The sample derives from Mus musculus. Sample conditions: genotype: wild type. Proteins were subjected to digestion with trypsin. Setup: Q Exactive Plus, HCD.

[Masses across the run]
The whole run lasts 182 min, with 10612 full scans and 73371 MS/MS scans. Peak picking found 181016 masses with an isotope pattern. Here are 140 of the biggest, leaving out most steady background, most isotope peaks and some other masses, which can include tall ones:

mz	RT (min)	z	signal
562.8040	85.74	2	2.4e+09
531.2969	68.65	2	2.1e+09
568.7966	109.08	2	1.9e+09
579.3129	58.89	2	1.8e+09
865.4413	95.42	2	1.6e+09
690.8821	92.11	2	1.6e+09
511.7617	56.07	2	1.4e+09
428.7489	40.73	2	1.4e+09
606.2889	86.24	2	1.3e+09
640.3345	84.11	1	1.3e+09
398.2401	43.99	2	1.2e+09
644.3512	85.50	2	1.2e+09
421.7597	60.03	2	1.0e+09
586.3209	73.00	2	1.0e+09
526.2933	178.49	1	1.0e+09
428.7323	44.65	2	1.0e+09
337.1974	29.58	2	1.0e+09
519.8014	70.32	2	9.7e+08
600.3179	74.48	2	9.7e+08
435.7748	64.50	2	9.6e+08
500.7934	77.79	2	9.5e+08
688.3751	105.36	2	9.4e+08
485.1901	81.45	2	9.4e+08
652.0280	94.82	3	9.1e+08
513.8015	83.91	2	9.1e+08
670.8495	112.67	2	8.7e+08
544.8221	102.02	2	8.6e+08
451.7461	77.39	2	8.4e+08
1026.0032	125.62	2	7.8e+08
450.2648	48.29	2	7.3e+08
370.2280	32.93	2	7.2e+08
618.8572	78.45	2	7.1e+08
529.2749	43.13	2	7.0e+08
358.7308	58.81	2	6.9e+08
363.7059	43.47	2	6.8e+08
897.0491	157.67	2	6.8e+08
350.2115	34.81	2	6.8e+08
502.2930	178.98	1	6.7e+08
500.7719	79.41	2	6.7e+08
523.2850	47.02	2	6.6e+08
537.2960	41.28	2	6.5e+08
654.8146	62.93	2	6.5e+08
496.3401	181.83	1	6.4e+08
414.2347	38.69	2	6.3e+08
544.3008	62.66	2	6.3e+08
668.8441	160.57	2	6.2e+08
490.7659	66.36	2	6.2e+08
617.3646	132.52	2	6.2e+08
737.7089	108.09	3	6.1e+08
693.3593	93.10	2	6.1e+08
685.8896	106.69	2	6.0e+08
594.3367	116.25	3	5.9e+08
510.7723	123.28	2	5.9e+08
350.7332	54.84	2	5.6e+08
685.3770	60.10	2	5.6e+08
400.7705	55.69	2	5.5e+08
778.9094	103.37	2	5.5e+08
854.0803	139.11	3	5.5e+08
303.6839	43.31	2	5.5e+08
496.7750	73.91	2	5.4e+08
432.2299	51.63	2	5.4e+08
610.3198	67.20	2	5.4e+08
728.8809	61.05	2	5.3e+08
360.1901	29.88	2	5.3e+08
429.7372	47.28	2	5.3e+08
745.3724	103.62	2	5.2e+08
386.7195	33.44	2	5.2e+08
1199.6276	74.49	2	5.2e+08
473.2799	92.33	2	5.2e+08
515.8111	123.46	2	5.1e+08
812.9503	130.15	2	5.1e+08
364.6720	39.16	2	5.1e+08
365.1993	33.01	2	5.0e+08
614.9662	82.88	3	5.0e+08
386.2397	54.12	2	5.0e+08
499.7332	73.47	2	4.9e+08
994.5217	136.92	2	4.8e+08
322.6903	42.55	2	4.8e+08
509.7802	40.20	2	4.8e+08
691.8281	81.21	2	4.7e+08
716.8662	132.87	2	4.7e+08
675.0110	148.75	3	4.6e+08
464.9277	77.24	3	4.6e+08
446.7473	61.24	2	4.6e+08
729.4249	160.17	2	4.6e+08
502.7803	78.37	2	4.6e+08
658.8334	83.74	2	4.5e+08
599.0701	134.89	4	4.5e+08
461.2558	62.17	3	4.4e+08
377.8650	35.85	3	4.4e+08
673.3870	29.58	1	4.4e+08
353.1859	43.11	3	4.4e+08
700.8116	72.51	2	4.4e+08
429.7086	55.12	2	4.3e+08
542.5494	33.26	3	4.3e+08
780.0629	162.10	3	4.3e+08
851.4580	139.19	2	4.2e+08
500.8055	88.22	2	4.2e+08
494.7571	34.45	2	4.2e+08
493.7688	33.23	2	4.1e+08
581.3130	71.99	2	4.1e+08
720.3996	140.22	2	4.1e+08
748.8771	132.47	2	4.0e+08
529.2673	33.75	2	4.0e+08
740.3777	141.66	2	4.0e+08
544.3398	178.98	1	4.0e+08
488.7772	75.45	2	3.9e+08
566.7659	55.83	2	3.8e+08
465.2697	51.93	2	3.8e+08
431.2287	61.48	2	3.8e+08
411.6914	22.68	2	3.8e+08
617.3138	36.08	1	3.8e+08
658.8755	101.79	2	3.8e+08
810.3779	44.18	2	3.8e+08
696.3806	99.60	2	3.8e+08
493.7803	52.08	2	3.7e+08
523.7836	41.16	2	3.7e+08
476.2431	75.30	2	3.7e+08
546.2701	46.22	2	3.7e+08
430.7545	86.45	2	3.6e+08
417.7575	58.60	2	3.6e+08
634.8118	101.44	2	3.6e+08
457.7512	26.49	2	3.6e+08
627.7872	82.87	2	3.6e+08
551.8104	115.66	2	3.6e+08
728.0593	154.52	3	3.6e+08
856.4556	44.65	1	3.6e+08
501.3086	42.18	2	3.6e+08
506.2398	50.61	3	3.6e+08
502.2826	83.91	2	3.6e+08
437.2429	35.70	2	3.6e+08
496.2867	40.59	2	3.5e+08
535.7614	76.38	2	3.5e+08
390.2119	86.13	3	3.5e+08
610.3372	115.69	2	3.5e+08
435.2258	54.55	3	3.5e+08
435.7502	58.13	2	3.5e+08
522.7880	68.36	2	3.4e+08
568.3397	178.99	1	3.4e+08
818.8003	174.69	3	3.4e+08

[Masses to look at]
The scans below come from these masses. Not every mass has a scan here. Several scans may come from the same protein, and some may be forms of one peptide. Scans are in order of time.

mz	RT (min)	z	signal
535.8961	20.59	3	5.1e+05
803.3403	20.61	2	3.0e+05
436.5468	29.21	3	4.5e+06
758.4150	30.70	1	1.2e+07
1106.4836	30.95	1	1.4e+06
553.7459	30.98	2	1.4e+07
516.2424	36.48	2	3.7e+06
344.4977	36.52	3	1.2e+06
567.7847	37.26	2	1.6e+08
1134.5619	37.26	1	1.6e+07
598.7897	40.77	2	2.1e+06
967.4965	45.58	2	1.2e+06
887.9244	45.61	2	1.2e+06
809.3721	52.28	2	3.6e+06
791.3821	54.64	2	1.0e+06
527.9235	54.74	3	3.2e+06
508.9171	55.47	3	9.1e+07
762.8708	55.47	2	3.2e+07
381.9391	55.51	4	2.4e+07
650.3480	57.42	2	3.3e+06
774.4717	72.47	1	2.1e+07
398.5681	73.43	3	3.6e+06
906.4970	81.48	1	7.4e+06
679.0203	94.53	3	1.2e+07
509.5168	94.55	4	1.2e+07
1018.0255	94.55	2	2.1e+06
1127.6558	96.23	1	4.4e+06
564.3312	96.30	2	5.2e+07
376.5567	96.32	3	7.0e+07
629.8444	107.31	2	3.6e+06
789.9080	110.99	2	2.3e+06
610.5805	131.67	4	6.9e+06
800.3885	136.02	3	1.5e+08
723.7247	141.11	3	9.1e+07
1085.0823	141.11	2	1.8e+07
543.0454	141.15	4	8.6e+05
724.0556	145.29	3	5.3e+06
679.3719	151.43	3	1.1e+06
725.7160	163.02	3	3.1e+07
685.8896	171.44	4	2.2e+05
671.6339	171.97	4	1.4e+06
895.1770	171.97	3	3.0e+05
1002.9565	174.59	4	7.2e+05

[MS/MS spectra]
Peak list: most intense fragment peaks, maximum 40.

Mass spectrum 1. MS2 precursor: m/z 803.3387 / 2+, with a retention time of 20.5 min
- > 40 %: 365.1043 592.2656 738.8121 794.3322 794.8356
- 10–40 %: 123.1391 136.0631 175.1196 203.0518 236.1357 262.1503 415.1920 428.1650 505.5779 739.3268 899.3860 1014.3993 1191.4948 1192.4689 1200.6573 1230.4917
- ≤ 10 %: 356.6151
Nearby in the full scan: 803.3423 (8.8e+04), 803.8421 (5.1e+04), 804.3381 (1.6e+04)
Interpretation: EERPSQGDDSENSR
ID confidence: very strong
Source protein: Afadin (Afdn, Q9QZQ1)
Fragment assignments: 175.12 (y1), 262.15 (y2), 415.19 (b3), 592.27 (y5), 738.81 (y13^2+), 794.33 (parent-H2O^2+), 794.84 (parent-NH3^2+), 899.39 (b8), 1014.40 (b9), 1191.49 (y11), 1230.49 (b11)

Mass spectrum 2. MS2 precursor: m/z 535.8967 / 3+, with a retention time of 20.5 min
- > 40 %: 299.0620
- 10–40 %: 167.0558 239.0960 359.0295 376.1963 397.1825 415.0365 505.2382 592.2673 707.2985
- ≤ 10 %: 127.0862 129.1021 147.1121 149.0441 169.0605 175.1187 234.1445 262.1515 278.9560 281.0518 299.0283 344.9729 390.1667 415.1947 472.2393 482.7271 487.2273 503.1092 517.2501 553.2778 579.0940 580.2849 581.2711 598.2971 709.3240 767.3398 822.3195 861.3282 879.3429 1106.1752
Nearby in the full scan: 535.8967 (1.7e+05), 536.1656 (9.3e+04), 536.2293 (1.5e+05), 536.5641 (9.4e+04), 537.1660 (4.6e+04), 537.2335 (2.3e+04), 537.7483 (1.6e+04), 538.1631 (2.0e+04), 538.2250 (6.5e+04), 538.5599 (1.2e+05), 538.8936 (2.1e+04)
Same neutral mass as scan 1, at another charge and at about the same time. Shared peaks include that scan's b3, y1, y2 and y5.
Interpretation: EERPSQGDDSENSR
ID confidence: very strong
Source protein: Afadin (Afdn, Q9QZQ1)
Fragment assignments: 175.12 (y1), 262.15 (y2), 376.20 (y3), 397.18 (b3-H2O), 415.19 (b3), 487.23 (y4-H2O), 505.24 (y4), 581.27 (b5-H2O), 592.27 (y5), 707.30 (y6), 709.32 (b6-H2O), 767.34 (b7-NH3), 822.32 (y7), 861.33 (y8-H2O), 879.34 (y8)

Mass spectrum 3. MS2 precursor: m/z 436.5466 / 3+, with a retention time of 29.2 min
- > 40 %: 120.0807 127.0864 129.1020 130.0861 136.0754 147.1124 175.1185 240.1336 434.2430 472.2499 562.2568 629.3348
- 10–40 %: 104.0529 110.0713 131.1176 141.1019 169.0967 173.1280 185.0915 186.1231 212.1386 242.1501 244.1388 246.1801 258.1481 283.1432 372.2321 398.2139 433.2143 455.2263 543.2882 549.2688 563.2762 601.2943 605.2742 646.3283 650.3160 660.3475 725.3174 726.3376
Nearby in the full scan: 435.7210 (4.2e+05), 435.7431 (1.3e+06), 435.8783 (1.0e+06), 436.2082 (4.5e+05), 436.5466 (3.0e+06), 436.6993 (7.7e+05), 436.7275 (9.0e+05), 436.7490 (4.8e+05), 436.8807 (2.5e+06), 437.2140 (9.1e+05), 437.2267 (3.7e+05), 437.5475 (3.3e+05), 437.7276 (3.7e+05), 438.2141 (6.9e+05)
Interpretation: [Carbamidomethyl]-AKTNADTDGMVK
ID confidence: moderate
Also possible: AK[Carbamidomethyl]TNADTDGMVK - very weak
The site of the modification is ambiguous.
Source protein: Dihydrolipoyl dehydrogenase, mitochondrial (Dld, O08749), if the peptide is right
Fragment assignments, assuming the first: 104.05 (imm(M)), 120.08 (b2-H2O^2+), 129.10 (y1-H2O), 130.09 (y1-NH3), 147.11 (y1), 240.13 (b2-NH3), 246.18 (y2), 434.24 (y4), 455.23 (b4-NH3), 472.25 (b4), 543.29 (b5), 549.27 (y5), 650.32 (y6)

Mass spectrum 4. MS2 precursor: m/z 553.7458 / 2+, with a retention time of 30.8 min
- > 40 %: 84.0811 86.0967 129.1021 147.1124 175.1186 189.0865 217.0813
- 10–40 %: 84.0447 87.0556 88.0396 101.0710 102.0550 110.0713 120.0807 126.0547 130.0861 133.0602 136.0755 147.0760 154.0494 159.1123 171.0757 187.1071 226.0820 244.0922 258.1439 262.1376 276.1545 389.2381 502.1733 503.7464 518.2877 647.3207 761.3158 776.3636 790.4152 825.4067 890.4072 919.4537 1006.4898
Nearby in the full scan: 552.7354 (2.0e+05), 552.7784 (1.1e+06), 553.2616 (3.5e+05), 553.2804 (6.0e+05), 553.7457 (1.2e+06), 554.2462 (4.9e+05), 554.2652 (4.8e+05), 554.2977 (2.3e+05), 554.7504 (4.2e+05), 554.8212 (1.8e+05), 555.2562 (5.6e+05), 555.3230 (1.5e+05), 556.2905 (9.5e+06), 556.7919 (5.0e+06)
Interpretation: SENEEELEK
ID confidence: very strong
Source protein: Metaxin-1 (Mtx1, P47802)
Fragment assignments: 84.04 (imm(E-H2O)), 84.08 (imm(K-NH3)), 86.10 (imm(L/I)), 87.06 (imm(N)), 102.06 (imm(E)), 129.10 (y1-H2O), 130.09 (y1-NH3), 147.11 (y1), 189.09 (a2), 217.08 (b2), 226.08 (int. EN-H2O), 244.09 (int. EN), 258.14 (y2-H2O), 276.15 (y2), 389.24 (y3), 502.17 (int. ENEE), 647.32 (y5), 776.36 (y6), 890.41 (y7)

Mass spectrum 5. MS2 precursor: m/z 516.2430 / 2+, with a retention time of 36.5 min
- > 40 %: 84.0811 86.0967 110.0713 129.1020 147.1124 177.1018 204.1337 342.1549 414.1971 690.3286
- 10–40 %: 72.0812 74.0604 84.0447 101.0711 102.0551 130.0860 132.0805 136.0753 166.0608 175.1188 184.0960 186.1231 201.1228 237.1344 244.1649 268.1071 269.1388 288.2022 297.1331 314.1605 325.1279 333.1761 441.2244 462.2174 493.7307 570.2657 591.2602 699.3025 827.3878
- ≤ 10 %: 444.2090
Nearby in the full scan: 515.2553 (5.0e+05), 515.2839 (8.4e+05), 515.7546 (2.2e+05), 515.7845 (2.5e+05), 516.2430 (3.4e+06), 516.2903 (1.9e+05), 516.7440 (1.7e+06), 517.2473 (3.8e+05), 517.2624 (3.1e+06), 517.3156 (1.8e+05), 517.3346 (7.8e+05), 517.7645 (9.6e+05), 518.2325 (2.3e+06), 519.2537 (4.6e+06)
Interpretation: [Carbamidomethyl]-FHVEEEGK
ID confidence: strong
Source protein: Phosphoglycerate kinase 1 (Pgk1, P09411) (or a close relative)
Fragment assignments: 72.08 (imm(V)), 84.04 (imm(E-H2O)), 84.08 (imm(K-NH3)), 102.06 (imm(E)), 110.07 (imm(H)), 129.10 (y1-H2O), 130.09 (y1-NH3), 147.11 (y1), 177.10 (a1), 186.12 (y2-H2O), 204.13 (y2), 237.13 (int. HV), 314.16 (a2), 333.18 (y3), 342.15 (b2), 414.20 (y7^2+), 441.22 (b3), 444.21 (y4-H2O), 462.22 (y4), 570.27 (b4), 591.26 (y5), 690.33 (y6), 699.30 (b5), 827.39 (y7)

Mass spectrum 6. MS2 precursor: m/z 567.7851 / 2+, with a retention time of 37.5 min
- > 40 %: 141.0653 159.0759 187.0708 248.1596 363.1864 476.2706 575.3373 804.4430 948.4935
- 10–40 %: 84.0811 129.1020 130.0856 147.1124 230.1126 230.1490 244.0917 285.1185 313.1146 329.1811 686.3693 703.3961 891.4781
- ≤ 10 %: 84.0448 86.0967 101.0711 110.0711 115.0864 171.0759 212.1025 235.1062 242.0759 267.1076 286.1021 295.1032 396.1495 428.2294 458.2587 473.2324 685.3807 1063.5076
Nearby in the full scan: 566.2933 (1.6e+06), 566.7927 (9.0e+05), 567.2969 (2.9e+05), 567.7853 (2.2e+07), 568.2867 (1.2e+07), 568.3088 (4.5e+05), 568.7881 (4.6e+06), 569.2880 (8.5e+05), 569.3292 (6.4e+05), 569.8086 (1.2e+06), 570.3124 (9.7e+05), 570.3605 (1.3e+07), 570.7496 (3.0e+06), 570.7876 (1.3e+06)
Interpretation: ADGSTQVIDTK
ID confidence: very strong
Source protein: Dihydrolipoyl dehydrogenase, mitochondrial (Dld, O08749)
Fragment assignments: 84.04 (imm(Q-NH3)), 84.08 (imm(K-NH3)), 86.10 (imm(L/I)), 101.07 (imm(Q)), 129.10 (y1-H2O), 130.09 (y1-NH3), 147.11 (y1), 159.08 (a2), 187.07 (b2), 212.10 (int. TQ-H2O), 230.11 (int. TQ), 230.15 (y2-H2O), 244.09 (b3), 248.16 (y2), 313.11 (b4-H2O), 329.18 (int. TQV), 363.19 (y3), 458.26 (y4-H2O), 476.27 (y4), 575.34 (y5), 685.38 (y6-H2O), 686.37 (y6-NH3), 703.40 (y6), 804.44 (y7), 891.48 (y8), 948.49 (y9)

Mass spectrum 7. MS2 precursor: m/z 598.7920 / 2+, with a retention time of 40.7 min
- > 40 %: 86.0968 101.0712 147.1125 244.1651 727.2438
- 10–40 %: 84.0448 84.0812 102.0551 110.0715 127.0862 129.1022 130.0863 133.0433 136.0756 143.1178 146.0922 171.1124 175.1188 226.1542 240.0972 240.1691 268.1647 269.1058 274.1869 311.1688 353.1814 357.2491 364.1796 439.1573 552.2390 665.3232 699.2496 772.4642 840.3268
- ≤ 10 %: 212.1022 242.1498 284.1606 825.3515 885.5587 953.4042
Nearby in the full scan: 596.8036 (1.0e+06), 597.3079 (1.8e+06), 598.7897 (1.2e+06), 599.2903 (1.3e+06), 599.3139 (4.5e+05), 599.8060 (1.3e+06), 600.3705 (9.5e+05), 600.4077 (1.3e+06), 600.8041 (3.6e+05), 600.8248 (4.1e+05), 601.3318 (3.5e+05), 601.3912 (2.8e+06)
Interpretation: [Carbamidomethyl]-AC[Carbamidomethyl]DEGHIIPK
ID confidence: very weak
Source protein: Isovaleryl-CoA dehydrogenase, mitochondrial (Ivd, Q9JHI5), if the peptide is right
Fragment assignments: 84.04 (imm(E-H2O)), 84.08 (imm(K-NH3)), 86.10 (imm(L/I)), 101.07 (a1), 102.06 (imm(E)), 110.07 (imm(H)), 129.10 (y1-H2O), 130.09 (y1-NH3), 133.04 (imm(C(cam))), 147.11 (y1), 226.15 (y2-H2O), 244.17 (y2), 357.25 (y3), 439.16 (int. DEGH), 699.25 (a6), 727.24 (b6), 840.33 (b7), 953.40 (b8)

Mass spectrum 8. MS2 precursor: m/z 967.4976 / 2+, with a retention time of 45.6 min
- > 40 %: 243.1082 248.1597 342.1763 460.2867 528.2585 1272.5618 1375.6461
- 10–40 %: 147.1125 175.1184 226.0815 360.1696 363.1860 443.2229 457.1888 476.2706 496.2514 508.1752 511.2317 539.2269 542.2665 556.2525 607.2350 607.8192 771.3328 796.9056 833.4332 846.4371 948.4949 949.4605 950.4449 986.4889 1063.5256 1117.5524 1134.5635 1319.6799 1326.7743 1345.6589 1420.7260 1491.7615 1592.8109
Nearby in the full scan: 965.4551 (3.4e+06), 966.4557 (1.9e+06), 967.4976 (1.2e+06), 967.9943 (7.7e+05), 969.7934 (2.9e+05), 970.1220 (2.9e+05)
Compared with scan 6, this peptide measures about 799.42 Da heavier. Shared peaks include scan 6's y1, y2, y3, y4 and y9. Shifted by that mass: scan 6's b2 to 986.49 (b9 here).
Interpretation: NQVTATK[Carbamidomethyl]ADGSTQVIDTK
ID confidence: strong
Source protein: Dihydrolipoyl dehydrogenase, mitochondrial (Dld, O08749)
Fragment assignments: 147.11 (y1), 226.08 (b2-NH3), 243.11 (b2), 248.16 (y2), 342.18 (b3), 363.19 (y3), 443.22 (b4), 476.27 (y4), 496.25 (b5-H2O), 796.91 (y15^2+), 846.44 (y16^2+), 948.49 (y9), 986.49 (b9), 1063.53 (y10), 1134.56 (y11), 1319.68 (y12), 1420.73 (y13), 1491.76 (y14), 1592.81 (y15)

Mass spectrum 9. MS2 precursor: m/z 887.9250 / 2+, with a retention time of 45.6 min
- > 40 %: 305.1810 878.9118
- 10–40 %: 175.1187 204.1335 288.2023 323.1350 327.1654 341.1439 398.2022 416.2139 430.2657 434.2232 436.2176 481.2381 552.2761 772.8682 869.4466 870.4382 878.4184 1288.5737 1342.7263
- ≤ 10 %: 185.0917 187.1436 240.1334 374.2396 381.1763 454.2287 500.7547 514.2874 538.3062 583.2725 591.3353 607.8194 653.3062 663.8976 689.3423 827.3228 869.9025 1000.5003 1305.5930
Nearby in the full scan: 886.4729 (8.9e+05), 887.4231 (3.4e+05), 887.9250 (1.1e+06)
Interpretation: QTPAAPETEEEPYRR isolated at M+1
ID confidence: strong
Source protein: Metaxin-1 (Mtx1, P47802)
Fragment assignments: 175.12 (y1), 240.13 (int. PAA), 327.17 (b3), 381.18 (b4-NH3), 398.20 (b4), 591.34 (y4), 653.31 (y10^2+), 772.87 (y13^2+), 878.42 (parent-H2O^2+), 878.91 (parent-NH3^2+), 1288.57 (y10-NH3), 1305.59 (y10)

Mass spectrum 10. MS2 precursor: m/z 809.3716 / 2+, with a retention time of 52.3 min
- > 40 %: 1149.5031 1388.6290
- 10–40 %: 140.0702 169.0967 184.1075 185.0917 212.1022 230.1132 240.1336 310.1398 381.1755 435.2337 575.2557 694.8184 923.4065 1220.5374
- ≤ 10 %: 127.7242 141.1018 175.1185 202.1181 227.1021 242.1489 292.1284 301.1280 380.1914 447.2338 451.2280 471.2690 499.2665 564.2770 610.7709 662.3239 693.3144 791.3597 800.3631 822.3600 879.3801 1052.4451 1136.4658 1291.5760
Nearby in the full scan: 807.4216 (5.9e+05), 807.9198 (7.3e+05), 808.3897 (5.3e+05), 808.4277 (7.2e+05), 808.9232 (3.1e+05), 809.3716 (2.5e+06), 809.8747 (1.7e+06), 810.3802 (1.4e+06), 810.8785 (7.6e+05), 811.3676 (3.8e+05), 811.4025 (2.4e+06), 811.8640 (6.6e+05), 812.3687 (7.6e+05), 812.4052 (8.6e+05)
Interpretation: QTPAAPETEEEPYR
ID confidence: very strong
Source protein: Metaxin-1 (Mtx1, P47802)
Fragment assignments: 141.10 (int. PA-CO), 169.10 (int. PA), 175.12 (y1), 202.12 (a2), 212.10 (b2-H2O), 227.10 (int. PE), 230.11 (b2), 240.13 (int. PAA), 310.14 (b3-NH3), 380.19 (b4-H2O), 381.18 (b4-NH3), 435.23 (y3), 451.23 (b5-H2O), 564.28 (y4), 575.26 (y9^2+), 610.77 (y10^2+), 693.31 (y5), 694.82 (y12^2+), 800.36 (parent-H2O^2+), 822.36 (y6), 923.41 (y7), 1052.45 (y8), 1149.50 (y9), 1220.54 (y10), 1291.58 (y11), 1388.63 (y12)

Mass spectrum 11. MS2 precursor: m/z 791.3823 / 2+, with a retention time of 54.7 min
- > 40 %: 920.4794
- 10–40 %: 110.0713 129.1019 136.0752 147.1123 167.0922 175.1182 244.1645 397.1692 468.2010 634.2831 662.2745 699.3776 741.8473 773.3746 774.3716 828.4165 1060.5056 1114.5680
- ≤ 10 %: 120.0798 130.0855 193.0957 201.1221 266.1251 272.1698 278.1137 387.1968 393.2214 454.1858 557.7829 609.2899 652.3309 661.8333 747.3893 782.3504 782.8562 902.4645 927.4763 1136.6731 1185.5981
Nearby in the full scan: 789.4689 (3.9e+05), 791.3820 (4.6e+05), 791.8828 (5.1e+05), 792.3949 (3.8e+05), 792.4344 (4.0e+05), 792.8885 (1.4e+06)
Interpretation: VC[Carbamidomethyl]HAH[Carbamidomethyl]PTLSEAFR
ID confidence: strong
Source protein: Dihydrolipoyl dehydrogenase, mitochondrial (Dld, O08749)
Fragment assignments: 110.07 (imm(H)), 120.08 (imm(F)), 175.12 (y1), 201.12 (int. LS), 266.13 (int. AH[Carbamidomethyl]), 393.22 (y3), 397.17 (b3), 468.20 (b4), 557.78 (y9^2+), 609.29 (y5), 634.28 (a5), 661.83 (y11^2+), 662.27 (b5), 741.85 (y12^2+), 782.86 (parent-NH3^2+), 902.46 (y8-H2O), 920.48 (y8), 1060.51 (b9), 1114.57 (y9), 1185.60 (y10)

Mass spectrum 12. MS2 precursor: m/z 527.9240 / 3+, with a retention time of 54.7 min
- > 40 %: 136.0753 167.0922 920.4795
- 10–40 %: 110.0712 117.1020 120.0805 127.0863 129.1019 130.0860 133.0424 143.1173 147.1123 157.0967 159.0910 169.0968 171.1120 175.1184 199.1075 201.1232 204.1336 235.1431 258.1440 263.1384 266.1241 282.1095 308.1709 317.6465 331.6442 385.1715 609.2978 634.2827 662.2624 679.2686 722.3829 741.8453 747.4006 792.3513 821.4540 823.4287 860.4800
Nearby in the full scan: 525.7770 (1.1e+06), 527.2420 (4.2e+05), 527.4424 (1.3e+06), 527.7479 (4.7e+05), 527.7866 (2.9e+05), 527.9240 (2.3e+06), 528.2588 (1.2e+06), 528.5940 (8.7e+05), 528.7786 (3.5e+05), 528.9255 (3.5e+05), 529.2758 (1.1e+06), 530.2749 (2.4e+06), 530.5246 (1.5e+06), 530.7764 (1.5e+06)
Interpretation: VC[Carbamidomethyl]HAH[Carbamidomethyl]PTLSEAFR
ID confidence: very weak
Also possible: VC[Carbamidomethyl]H[Carbamidomethyl]AHPTLSEAFR - very weak; [Carbamidomethyl]-VC[Carbamidomethyl]HAHPTLSEAFR - very weak
The site of the modification is ambiguous.
Source protein: Dihydrolipoyl dehydrogenase, mitochondrial (Dld, O08749), if the peptide is right
Fragment assignments, assuming the first: 110.07 (imm(H)), 120.08 (imm(F)), 133.04 (imm(C(cam))), 175.12 (y1), 331.64 (b5^2+), 609.30 (y5), 722.38 (y6), 741.85 (y12^2+), 823.43 (y7), 920.48 (y8)

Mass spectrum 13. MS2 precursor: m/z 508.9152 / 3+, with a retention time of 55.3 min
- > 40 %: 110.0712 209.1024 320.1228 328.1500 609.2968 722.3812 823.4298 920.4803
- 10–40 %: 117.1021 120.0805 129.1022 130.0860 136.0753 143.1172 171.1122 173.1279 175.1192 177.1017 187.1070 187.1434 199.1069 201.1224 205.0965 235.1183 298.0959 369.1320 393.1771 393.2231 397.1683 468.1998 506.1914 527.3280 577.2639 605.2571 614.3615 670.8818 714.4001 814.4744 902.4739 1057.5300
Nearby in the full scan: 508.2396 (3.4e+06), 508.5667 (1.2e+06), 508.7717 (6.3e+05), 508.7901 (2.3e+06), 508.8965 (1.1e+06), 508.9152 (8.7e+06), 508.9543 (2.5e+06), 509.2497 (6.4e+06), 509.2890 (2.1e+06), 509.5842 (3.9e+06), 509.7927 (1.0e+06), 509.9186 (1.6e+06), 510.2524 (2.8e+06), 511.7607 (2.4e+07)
Relative to scan 11, this peptide measures about 57.03 Da lighter. Shared peaks include scan 11's b3, b4, y1, y3, y5 and y8. Moved by the same mass: that scan's b5 to 605.26, y9 to 1057.53.
Interpretation: VC[Carbamidomethyl]HAHPTLSEAFR
ID confidence: very strong
Source protein: Dihydrolipoyl dehydrogenase, mitochondrial (Dld, O08749)
Fragment assignments: 110.07 (imm(H)), 120.08 (imm(F)), 171.11 (int. PT-CO), 173.13 (int. LS-CO), 175.12 (y1), 199.11 (int. PT), 201.12 (int. LS), 209.10 (int. HA), 235.12 (int. HP), 298.10 (int. C[Carbamidomethyl]H), 369.13 (int. C[Carbamidomethyl]HA), 393.18 (b7-H2O^2+), 393.22 (y3), 397.17 (b3), 468.20 (b4), 506.19 (int. C[Carbamidomethyl]HAH), 577.26 (a5), 605.26 (b5), 609.30 (y5), 722.38 (y6), 823.43 (y7), 902.47 (y8-H2O), 920.48 (y8), 1057.53 (y9)

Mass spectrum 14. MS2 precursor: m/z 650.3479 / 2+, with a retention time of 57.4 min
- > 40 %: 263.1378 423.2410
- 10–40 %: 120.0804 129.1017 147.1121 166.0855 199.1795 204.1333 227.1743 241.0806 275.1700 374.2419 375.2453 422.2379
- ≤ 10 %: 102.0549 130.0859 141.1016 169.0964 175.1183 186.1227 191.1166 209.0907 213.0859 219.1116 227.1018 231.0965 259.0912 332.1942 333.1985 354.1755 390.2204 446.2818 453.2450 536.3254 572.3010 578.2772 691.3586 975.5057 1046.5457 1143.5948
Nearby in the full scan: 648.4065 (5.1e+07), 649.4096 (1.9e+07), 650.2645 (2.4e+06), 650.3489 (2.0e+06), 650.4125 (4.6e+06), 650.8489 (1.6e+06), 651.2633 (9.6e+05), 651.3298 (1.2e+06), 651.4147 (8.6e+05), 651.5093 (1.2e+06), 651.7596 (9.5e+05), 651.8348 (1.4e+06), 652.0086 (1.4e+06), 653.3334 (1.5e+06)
Interpretation: [Carbamidomethyl]-VPAANVLSQESK
ID confidence: moderate
Source protein: Isovaleryl-CoA dehydrogenase, mitochondrial (Ivd, Q9JHI5), if the peptide is right
Fragment assignments: 102.05 (imm(E)), 129.10 (a1), 130.09 (y1-NH3), 147.11 (y1), 572.30 (y11^2+), 578.28 (y5), 691.36 (y6), 975.51 (y9), 1046.55 (y10), 1143.59 (y11)

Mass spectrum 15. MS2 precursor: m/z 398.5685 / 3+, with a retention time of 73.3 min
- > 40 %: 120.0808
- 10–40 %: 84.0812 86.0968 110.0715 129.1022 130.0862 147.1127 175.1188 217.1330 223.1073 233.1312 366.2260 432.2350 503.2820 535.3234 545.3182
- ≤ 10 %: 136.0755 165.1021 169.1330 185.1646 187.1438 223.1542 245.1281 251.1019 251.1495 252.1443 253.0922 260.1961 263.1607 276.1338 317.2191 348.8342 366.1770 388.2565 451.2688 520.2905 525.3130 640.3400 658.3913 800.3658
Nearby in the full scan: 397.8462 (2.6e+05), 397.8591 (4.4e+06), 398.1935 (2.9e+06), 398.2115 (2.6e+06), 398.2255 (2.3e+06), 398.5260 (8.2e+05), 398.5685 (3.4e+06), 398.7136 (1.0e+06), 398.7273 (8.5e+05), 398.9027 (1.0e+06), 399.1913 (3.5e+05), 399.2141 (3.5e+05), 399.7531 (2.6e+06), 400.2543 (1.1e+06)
Interpretation: VLDHLIPGTTK
ID confidence: weak
Source protein: Mitochondrial inner membrane protein Mpv17 (Mpv17, P19258), if the peptide is right
Fragment assignments: 84.08 (imm(K-NH3)), 86.10 (imm(L/I)), 110.07 (imm(H)), 129.10 (y1-H2O), 130.09 (y1-NH3), 147.11 (y1), 185.16 (a2), 252.14 (y5^2+), 366.18 (int. LDH), 503.28 (y5)

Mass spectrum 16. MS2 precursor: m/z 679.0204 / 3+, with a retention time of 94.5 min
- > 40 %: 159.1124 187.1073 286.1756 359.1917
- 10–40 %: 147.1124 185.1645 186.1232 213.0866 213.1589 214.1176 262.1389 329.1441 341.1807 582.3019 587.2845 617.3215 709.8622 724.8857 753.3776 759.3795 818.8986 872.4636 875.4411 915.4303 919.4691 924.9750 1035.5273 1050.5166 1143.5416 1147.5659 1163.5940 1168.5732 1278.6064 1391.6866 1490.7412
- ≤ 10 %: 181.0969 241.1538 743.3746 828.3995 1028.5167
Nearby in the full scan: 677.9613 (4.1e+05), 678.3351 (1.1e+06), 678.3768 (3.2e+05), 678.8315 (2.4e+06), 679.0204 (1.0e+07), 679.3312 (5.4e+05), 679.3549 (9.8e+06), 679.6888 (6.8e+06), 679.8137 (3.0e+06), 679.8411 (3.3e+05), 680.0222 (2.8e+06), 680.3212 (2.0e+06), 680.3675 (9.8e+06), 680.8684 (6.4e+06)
Interpretation: SVVLMSHLGRPDGVPMPDK
ID confidence: very strong
Source protein: Phosphoglycerate kinase 1 (Pgk1, P09411)
Fragment assignments: 147.11 (y1), 159.11 (a2), 185.16 (int. VL-CO), 187.11 (b2), 213.09 (int. PD), 213.16 (int. VL), 262.14 (y2), 286.18 (b3), 341.18 (y3-H2O), 359.19 (y3), 587.28 (y5), 709.86 (y13^2+), 724.89 (b14^2+), 743.37 (y7), 753.38 (y14^2+), 818.90 (y15^2+), 875.44 (y16^2+), 924.98 (y17^2+), 1168.57 (y11)
Probably co-isolated: NVDLSTFYQNR [z=2] - 214.12 (b2), 329.14 (b3), 828.40 (y6), 915.43 (y7), 1028.52 (y8), 1143.54 (y9)

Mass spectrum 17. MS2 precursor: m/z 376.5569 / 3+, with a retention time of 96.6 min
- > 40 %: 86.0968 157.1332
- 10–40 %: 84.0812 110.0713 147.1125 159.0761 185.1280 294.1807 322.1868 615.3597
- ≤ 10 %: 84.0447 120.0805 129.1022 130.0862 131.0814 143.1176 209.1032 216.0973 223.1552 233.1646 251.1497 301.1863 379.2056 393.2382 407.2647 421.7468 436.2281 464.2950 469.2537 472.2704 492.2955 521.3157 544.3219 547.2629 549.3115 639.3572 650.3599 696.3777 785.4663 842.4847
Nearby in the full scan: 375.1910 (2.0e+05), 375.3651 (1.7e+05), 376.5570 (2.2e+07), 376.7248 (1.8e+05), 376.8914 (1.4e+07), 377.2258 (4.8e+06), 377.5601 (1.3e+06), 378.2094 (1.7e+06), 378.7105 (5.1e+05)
Interpretation: ALTGGIAHLFK
ID confidence: very strong
Source protein: Dihydrolipoyl dehydrogenase, mitochondrial (Dld, O08749)
Fragment assignments: 84.08 (imm(K-NH3)), 86.10 (imm(L/I)), 110.07 (imm(H)), 120.08 (imm(F)), 129.10 (y1-H2O), 130.09 (y1-NH3), 131.08 (int. TG-CO), 147.11 (y1), 157.13 (a2), 159.08 (int. TG), 185.13 (b2), 209.10 (int. AH), 216.10 (int. TGG), 223.16 (int. HL-CO), 251.15 (int. HL), 294.18 (y2), 322.19 (int. IAH), 379.21 (int. GIAH), 393.24 (y7^2+), 407.26 (y3), 421.75 (y8^2+), 469.25 (int. AHLF), 472.27 (y9^2+), 544.32 (y4), 615.36 (y5), 785.47 (y7), 842.48 (y8)

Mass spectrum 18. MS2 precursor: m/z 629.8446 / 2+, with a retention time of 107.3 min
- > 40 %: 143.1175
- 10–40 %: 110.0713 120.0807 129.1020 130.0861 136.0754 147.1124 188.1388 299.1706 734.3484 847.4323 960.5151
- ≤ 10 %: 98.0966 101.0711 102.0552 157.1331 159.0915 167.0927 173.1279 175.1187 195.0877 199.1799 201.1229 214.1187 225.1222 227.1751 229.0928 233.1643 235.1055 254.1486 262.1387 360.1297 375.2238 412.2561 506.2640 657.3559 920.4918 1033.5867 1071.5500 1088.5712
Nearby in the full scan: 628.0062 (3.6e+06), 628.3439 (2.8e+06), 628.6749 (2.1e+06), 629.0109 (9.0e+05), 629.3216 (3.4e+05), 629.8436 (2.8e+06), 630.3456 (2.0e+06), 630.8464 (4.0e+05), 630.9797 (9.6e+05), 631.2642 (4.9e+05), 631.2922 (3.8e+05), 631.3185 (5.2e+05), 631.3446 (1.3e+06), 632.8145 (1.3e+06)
Interpretation: [Carbamidomethyl]-IQLINNMLDK
ID confidence: strong
Source protein: Phosphoglycerate kinase 1 (Pgk1, P09411)
Fragment assignments: 101.07 (imm(Q)), 129.10 (y1-H2O), 130.09 (y1-NH3), 143.12 (a1), 147.11 (y1), 199.18 (int. LI-CO), 227.18 (int. LI), 229.09 (int. NN), 262.14 (y2), 299.17 (b2), 360.13 (int. NNM), 375.22 (y3), 412.26 (b3), 506.26 (y4), 734.35 (y6), 847.43 (y7), 960.52 (y8), 1071.55 (y9-NH3), 1088.57 (y9)

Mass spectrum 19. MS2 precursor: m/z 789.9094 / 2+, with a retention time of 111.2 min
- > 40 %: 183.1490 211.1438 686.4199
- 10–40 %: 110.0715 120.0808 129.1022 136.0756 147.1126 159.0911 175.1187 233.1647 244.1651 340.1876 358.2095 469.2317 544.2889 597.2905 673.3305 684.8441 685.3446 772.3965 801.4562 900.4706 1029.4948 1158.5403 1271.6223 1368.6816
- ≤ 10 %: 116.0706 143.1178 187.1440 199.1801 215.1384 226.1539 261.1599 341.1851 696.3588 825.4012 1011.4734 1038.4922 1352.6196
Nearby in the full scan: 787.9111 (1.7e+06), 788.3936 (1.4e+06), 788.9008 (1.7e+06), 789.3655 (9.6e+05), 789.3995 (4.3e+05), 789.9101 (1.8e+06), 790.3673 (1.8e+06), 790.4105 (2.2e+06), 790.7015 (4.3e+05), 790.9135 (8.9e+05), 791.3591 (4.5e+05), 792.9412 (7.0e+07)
Interpretation: PLPLEEQVEWNPK
ID confidence: very strong
Source protein: Lysophosphatidic acid phosphatase type 6 (Acp6, Q8BP40)
Fragment assignments: 129.10 (y1-H2O), 147.11 (y1), 159.09 (imm(W)), 183.15 (a2), 211.14 (b2), 226.15 (y2-H2O), 244.17 (y2), 340.19 (int. PLE), 341.19 (y3-NH3), 358.21 (y3), 469.23 (int. PLEE), 544.29 (y4), 597.29 (int. PLEEQ), 673.33 (y5), 684.84 (y11^2+), 685.34 (y11^2+ isotope), 696.36 (int. PLEEQV), 772.40 (y6), 1011.47 (y8-H2O), 1029.49 (y8), 1158.54 (y9), 1271.62 (y10), 1368.68 (y11)

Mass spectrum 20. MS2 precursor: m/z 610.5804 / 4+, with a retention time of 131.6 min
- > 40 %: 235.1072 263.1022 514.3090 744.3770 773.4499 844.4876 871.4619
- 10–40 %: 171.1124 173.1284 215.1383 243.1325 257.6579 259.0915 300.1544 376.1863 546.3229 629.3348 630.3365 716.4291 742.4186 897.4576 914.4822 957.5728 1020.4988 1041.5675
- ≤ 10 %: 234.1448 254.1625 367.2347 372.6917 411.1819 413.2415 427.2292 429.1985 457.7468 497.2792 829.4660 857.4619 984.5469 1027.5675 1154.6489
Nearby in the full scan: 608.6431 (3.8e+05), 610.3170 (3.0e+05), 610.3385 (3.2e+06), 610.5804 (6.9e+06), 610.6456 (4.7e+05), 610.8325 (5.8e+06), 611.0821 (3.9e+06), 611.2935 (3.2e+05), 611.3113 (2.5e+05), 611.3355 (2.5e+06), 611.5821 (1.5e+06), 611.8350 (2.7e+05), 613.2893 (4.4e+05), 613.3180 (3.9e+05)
Interpretation: RPFTQNLGLEELGIELDPK[Carbamidomethyl]GR
ID confidence: moderate
Source protein: Dihydrolipoyl dehydrogenase, mitochondrial (Dld, O08749), if the peptide is right
Fragment assignments: 171.11 (int. LG), 215.14 (int. LE-CO), 243.13 (int. LE), 254.16 (b2), 257.66 (y4^2+), 259.09 (int. EE), 300.15 (int. GLE), 372.69 (b6^2+), 413.24 (int. LGLE), 427.23 (y7-H2O^2+), 429.20 (int. GLEE), 457.75 (b8^2+), 497.28 (y4-NH3), 514.31 (y4), 629.33 (y5), 630.34 (b5), 742.42 (y6), 744.38 (b6), 829.47 (a7), 857.46 (b7), 871.46 (y7), 897.46 (b8-NH3), 914.48 (b8), 984.55 (y8), 1027.57 (b9), 1041.57 (y9), 1154.65 (y10)

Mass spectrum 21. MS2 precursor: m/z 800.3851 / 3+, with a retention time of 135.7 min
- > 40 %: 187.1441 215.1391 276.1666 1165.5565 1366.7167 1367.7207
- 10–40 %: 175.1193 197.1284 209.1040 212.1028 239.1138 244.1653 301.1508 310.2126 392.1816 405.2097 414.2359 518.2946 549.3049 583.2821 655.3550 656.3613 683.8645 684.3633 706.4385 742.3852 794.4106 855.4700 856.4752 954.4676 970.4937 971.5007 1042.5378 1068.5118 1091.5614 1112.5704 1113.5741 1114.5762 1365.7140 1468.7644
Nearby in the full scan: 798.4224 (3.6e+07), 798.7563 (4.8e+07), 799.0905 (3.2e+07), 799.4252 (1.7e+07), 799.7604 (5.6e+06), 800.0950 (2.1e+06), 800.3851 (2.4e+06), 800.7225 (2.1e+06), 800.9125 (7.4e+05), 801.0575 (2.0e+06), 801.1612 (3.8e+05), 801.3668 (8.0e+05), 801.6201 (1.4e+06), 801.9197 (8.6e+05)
Interpretation: ATQLFTN[Deamidated]QTDIPNMEDVYAVK
ID confidence: weak
Also possible: ATQLFTNQ[Deamidated]TDIPNMEDVYAVK - very weak
Source protein: Leucine-rich glioma-inactivated protein 1 (Lgi1, Q9JIA1), if the peptide is right
Fragment assignments, assuming the first: 301.15 (b3), 414.24 (b4), 583.28 (y10^2+), 954.47 (y8), 1068.51 (y9), 1165.56 (y10)

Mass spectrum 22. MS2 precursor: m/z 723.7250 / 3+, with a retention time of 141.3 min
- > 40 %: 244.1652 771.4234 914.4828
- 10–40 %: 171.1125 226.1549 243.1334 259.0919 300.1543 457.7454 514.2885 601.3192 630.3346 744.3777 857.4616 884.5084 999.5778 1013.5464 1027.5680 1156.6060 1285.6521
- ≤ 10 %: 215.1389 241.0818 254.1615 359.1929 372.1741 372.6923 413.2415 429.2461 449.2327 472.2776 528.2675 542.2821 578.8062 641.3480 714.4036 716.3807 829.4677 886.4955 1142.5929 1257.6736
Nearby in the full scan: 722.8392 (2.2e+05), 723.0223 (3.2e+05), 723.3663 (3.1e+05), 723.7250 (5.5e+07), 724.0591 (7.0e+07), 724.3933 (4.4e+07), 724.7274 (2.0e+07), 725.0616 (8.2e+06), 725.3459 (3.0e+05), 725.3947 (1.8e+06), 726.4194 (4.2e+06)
Interpretation: RPFTQNLGLEELGIELDPK
ID confidence: very strong
Source protein: Dihydrolipoyl dehydrogenase, mitochondrial (Dld, O08749)
Fragment assignments: 171.11 (int. LG), 215.14 (int. LE-CO), 226.15 (y2-H2O), 241.08 (int. EE-H2O), 243.13 (int. LE), 244.17 (y2), 254.16 (b2), 259.09 (int. EE), 300.15 (int. GLE), 359.19 (y3), 372.17 (int. LEE), 372.69 (b6^2+), 413.24 (int. LGLE), 449.23 (b8-NH3^2+), 457.75 (b8^2+), 472.28 (y4), 514.29 (b9^2+), 578.81 (b10^2+), 601.32 (y5), 630.33 (b5), 714.40 (y6), 716.38 (a6), 744.38 (b6), 771.42 (y7), 829.47 (a7), 857.46 (b7), 884.51 (y8), 914.48 (b8), 999.58 (a9), 1013.55 (y9), 1027.57 (b9), 1142.59 (y10), 1156.61 (b10), 1285.65 (b11)

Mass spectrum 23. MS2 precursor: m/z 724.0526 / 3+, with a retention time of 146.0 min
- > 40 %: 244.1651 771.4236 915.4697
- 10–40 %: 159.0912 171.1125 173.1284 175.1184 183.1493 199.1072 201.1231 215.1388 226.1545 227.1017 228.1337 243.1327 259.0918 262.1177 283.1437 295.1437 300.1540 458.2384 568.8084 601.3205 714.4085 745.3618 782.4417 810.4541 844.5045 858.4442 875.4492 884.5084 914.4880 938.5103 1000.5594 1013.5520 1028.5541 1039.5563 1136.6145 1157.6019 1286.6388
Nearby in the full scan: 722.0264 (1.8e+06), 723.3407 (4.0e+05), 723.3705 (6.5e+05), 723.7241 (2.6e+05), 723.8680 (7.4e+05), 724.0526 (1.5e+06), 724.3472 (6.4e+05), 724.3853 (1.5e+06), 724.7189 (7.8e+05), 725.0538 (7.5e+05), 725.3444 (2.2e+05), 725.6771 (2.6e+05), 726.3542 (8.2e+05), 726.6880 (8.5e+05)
Against scan 22, the neutral mass is about 0.98 Da heavier. Recurring here: that scan's y2, y5, y6, y7, y8 and y9. Moved by the same mass, divided by the ion's charge: scan 22's b6 to 745.36, b7 to 858.44, b8 to 915.47, b8^2+ to 458.24, b9 to 1028.55.
Interpretation: RPFTQN[Deamidated]LGLEELGIELDPK
ID confidence: weak
Also possible: RPFTQ[Deamidated]NLGLEELGIELDPK - very weak
The site of the modification is ambiguous.
Source protein: Dihydrolipoyl dehydrogenase, mitochondrial (Dld, O08749)
Fragment assignments, assuming the first: 171.11 (int. LG), 226.15 (y2-H2O), 243.13 (b4-NH3^2+), 244.17 (y2), 259.09 (int. EE), 300.15 (int. GLE), 458.24 (b8^2+), 601.32 (y5), 714.41 (y6), 745.36 (b6), 771.42 (y7), 858.44 (b7), 884.51 (y8), 915.47 (b8), 1000.56 (a9), 1013.55 (y9), 1028.55 (b9), 1157.60 (b10), 1286.64 (b11)

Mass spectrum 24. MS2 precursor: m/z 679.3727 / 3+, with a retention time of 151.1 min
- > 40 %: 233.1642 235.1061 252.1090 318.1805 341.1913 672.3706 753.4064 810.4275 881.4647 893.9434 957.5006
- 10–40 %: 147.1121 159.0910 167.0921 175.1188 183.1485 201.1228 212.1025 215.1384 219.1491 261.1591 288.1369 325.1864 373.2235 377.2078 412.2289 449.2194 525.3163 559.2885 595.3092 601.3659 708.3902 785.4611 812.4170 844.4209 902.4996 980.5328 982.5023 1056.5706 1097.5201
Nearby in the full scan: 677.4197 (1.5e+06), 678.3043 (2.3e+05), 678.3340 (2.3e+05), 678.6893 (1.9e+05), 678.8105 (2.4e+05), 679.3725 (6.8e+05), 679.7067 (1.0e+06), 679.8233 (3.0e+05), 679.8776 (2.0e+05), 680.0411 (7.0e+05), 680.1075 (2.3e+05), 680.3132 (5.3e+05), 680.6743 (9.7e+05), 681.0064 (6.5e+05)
Interpretation: IPNIYAIGDVVAGPMLAH[Carbamidomethyl]K
ID confidence: strong
Source protein: Dihydrolipoyl dehydrogenase, mitochondrial (Dld, O08749)
Fragment assignments: 147.11 (y1), 183.15 (a2), 212.10 (int. PN), 235.11 (int. YA), 325.19 (b3), 341.19 (y2), 377.21 (y6^2+), 412.23 (y3), 525.32 (y4), 559.29 (int. PNIYA), 672.37 (b6), 753.41 (y6), 785.46 (b7), 810.43 (y7), 881.46 (y8), 957.50 (b9), 980.53 (y9), 1056.57 (b10)

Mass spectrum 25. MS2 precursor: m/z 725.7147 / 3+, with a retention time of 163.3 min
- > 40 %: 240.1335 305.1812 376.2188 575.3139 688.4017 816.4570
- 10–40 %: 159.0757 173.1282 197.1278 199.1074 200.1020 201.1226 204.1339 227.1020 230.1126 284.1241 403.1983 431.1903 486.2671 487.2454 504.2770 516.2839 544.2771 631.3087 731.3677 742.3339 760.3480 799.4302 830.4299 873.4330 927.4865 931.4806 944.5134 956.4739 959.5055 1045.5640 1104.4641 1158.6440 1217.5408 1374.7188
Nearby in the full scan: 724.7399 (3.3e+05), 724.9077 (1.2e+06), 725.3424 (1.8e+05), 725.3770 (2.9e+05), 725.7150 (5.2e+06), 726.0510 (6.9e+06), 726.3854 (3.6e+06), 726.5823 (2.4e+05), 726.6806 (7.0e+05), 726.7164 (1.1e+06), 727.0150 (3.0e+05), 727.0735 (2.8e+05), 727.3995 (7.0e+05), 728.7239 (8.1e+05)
Interpretation: unidentified

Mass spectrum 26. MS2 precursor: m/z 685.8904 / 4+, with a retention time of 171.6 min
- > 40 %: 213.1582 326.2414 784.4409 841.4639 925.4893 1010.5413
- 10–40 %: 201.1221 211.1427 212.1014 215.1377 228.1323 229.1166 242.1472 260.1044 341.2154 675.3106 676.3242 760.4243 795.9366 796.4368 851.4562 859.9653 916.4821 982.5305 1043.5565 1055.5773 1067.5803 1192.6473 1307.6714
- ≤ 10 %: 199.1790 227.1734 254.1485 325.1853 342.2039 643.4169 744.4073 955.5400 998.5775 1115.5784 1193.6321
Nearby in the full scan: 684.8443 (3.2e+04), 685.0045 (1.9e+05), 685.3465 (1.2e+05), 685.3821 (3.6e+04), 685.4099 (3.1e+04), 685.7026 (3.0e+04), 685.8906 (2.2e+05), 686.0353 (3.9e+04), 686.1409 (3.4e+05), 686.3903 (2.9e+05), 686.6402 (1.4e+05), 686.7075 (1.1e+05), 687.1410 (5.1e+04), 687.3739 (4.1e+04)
Interpretation: LVLAGGPLGIMQAVLDHTIPYLH[Carbamidomethyl]VR
ID confidence: very weak
Also possible: LVLAGGPLGIMQAVLDH[Carbamidomethyl]TIPYLHVR - very weak
The site of the modification is ambiguous.
Source protein: Isovaleryl-CoA dehydrogenase, mitochondrial (Ivd, Q9JHI5), if the peptide is right
Fragment assignments, assuming the first: 201.12 (int. LD-CO), 211.14 (int. PL), 212.10 (int. GGP), 213.16 (b2), 215.14 (int. TI), 229.12 (int. LD), 242.15 (int. LAG), 260.10 (int. MQ), 325.19 (int. GGPL), 326.24 (b3), 341.22 (int. VLAG), 744.41 (y5), 760.42 (y12^2+), 795.94 (y13^2+), 796.44 (y13^2+ isotope), 841.46 (y6), 851.46 (y14-NH3^2+), 859.97 (y14^2+), 916.48 (y15-H2O^2+), 925.49 (y15^2+), 1010.54 (y17^2+), 1055.58 (y8), 1192.65 (y9), 1307.67 (y10)

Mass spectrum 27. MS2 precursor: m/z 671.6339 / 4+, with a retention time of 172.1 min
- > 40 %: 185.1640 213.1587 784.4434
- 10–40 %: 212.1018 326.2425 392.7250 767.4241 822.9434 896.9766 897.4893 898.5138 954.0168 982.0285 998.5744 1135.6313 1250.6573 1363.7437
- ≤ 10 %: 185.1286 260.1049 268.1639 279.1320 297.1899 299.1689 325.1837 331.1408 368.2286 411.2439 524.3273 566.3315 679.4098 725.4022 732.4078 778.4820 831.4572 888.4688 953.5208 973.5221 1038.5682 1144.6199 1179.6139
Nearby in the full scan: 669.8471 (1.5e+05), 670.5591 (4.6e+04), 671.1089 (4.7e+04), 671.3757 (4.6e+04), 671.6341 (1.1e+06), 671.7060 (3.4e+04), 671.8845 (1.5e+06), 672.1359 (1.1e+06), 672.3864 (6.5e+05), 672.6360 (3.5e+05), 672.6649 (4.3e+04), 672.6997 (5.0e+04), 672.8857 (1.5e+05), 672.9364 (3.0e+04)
Interpretation: LVLAGGPLGIMQAVLDHTIPYLHVR
ID confidence: very strong
Source protein: Isovaleryl-CoA dehydrogenase, mitochondrial (Ivd, Q9JHI5)
Fragment assignments: 185.13 (int. LA), 185.16 (a2), 212.10 (int. GGP), 213.16 (b2), 260.10 (int. MQ), 268.16 (int. GPL), 299.17 (int. QAV), 325.18 (int. GGPL), 326.24 (b3), 331.14 (int. MQA), 392.73 (y6^2+), 411.24 (y3), 524.33 (y4), 767.42 (y13^2+), 778.48 (b9), 784.44 (y6), 822.94 (y14-NH3^2+), 831.46 (y14^2+), 888.47 (y15-NH3^2+), 896.98 (y15^2+), 953.52 (y16^2+), 954.02 (y16^2+ isotope), 973.52 (y17-NH3^2+), 982.03 (y17^2+), 998.57 (y8), 1038.57 (y18^2+), 1135.63 (y9), 1250.66 (y10), 1363.74 (y11)

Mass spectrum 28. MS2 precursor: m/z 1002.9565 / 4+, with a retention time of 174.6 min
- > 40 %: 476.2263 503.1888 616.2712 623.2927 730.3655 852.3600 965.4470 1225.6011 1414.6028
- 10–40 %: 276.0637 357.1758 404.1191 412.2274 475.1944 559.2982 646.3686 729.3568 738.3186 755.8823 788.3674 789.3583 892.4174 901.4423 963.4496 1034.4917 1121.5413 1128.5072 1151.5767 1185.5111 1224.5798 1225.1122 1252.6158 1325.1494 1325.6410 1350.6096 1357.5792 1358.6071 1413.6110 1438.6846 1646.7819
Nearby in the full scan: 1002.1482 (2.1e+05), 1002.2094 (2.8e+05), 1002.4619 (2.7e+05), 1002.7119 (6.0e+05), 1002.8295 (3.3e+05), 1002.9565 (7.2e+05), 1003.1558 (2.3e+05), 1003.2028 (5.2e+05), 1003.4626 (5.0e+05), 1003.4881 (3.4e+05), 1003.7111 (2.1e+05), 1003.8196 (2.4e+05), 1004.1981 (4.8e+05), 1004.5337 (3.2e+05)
Interpretation: DC[Carbamidomethyl]AGVILYAAEC[Carbamidomethyl]ATQVALDGIQC[Carbamidomethyl]LGGN[Deamidated]GYINDFPM[Oxidation]GR isolated at M+2
ID confidence: strong
Source protein: Isovaleryl-CoA dehydrogenase, mitochondrial (Ivd, Q9JHI5)
Fragment assignments: 276.06 (b2), 357.18 (int. ALDG), 404.12 (b4), 412.23 (y4-CH4SO), 475.19 (a5), 476.23 (y4), 503.19 (b5), 559.30 (y5-CH4SO), 616.27 (b6), 623.29 (y5), 729.36 (b7), 730.37 (b7 isotope), 738.32 (y6), 788.37 (y7-CH4SO), 852.36 (y7), 892.42 (b8), 901.44 (y8-CH4SO), 963.45 (b9), 965.45 (y8), 1034.49 (b10), 1128.51 (y9), 1357.58 (y12), 1414.60 (y13)

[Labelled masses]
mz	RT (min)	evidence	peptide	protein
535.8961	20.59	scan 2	EERPSQGDDSENSR	Afdn
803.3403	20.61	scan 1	EERPSQGDDSENSR	Afdn
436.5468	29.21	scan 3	[Carbamidomethyl]-AKTNADTDGMVK (uncertain)	Dld, if the peptide is right
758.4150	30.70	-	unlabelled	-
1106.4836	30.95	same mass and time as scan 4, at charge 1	SENEEELEK	Mtx1
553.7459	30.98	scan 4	SENEEELEK	Mtx1
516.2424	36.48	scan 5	[Carbamidomethyl]-FHVEEEGK	Pgk1 (or a close relative)
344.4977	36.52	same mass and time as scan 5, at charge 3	[Carbamidomethyl]-FHVEEEGK	Pgk1 (or a close relative)
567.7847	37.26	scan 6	ADGSTQVIDTK	Dld
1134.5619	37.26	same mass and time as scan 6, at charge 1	ADGSTQVIDTK	Dld
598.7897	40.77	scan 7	[Carbamidomethyl]-AC[Carbamidomethyl]DEGHIIPK (only a guess)	Ivd, if the peptide is right
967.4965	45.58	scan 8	NQVTATK[Carbamidomethyl]ADGSTQVIDTK	Dld
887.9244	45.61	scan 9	QTPAAPETEEEPYRR isolated at M+1	Mtx1
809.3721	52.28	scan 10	QTPAAPETEEEPYR	Mtx1
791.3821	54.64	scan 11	VC[Carbamidomethyl]HAH[Carbamidomethyl]PTLSEAFR	Dld
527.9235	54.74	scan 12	VC[Carbamidomethyl]HAH[Carbamidomethyl]PTLSEAFR (only a guess)	Dld, if the peptide is right
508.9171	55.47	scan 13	VC[Carbamidomethyl]HAHPTLSEAFR	Dld
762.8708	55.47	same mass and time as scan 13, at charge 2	VC[Carbamidomethyl]HAHPTLSEAFR	Dld
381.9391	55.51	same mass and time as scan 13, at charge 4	VC[Carbamidomethyl]HAHPTLSEAFR	Dld
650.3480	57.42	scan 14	[Carbamidomethyl]-VPAANVLSQESK (uncertain)	Ivd, if the peptide is right
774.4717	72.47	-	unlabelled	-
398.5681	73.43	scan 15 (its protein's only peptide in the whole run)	VLDHLIPGTTK (uncertain)	Mpv17, if the peptide is right (rests on one peptide)
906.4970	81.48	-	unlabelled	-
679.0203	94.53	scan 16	SVVLMSHLGRPDGVPMPDK	Pgk1
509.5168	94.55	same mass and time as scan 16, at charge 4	SVVLMSHLGRPDGVPMPDK	Pgk1
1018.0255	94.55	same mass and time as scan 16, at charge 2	SVVLMSHLGRPDGVPMPDK	Pgk1
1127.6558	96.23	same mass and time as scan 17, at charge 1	ALTGGIAHLFK	Dld
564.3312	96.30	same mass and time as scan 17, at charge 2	ALTGGIAHLFK	Dld
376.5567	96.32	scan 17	ALTGGIAHLFK	Dld
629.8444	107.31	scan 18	[Carbamidomethyl]-IQLINNMLDK	Pgk1
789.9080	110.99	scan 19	PLPLEEQVEWNPK	Acp6
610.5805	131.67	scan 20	RPFTQNLGLEELGIELDPK[Carbamidomethyl]GR (uncertain)	Dld, if the peptide is right
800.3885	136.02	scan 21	ATQLFTN[Deamidated]QTDIPNMEDVYAVK (uncertain)	Lgi1, if the peptide is right
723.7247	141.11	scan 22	RPFTQNLGLEELGIELDPK	Dld
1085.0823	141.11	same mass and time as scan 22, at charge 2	RPFTQNLGLEELGIELDPK	Dld
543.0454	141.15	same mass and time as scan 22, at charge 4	RPFTQNLGLEELGIELDPK	Dld
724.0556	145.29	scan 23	RPFTQN[Deamidated]LGLEELGIELDPK (site uncertain)	Dld
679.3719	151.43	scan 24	IPNIYAIGDVVAGPMLAH[Carbamidomethyl]K	Dld
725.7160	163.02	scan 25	unlabelled	-
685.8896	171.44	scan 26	LVLAGGPLGIMQAVLDHTIPYLH[Carbamidomethyl]VR (only a guess)	Ivd, if the peptide is right
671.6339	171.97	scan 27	LVLAGGPLGIMQAVLDHTIPYLHVR	Ivd
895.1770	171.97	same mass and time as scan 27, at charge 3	LVLAGGPLGIMQAVLDHTIPYLHVR	Ivd
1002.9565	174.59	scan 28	DC[Carbamidomethyl]AGVILYAAEC[Carbamidomethyl]ATQVALDGIQC[Carbamidomethyl]LGGN[Deamidated]GYINDFPM[Oxidation]GR isolated at M+2	Ivd

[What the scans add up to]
- Scans 4, 9 and 10: 3 peptides of Metaxin-1 (Mtx1, P47802). These scans cover residues 160-168 and 254-268 of its 317 residues.
- Scans 5, 16 and 18: 3 peptides of Phosphoglycerate kinase 1 (Pgk1, P09411). These scans cover residues 57-75, 124-131 and 221-230 of its 417 residues. 1 of the peptides could also come from a close relative.
- Scans 6, 8, 11, 13, 17, 22, 23 and 24: 6 peptides of Dihydrolipoyl dehydrogenase, mitochondrial (Dld, O08749). These scans cover residues 133-143, 160-177, 316-334, 347-365 and 483-495 of its 509 residues. Scans 3, 12 and 20 may belong here too.
- Scans 27 and 28: 2 peptides of Isovaleryl-CoA dehydrogenase, mitochondrial (Ivd, Q9JHI5). These scans cover residues 286-310 and 357-393 of its 424 residues. Scans 7, 14 and 26 may belong here too.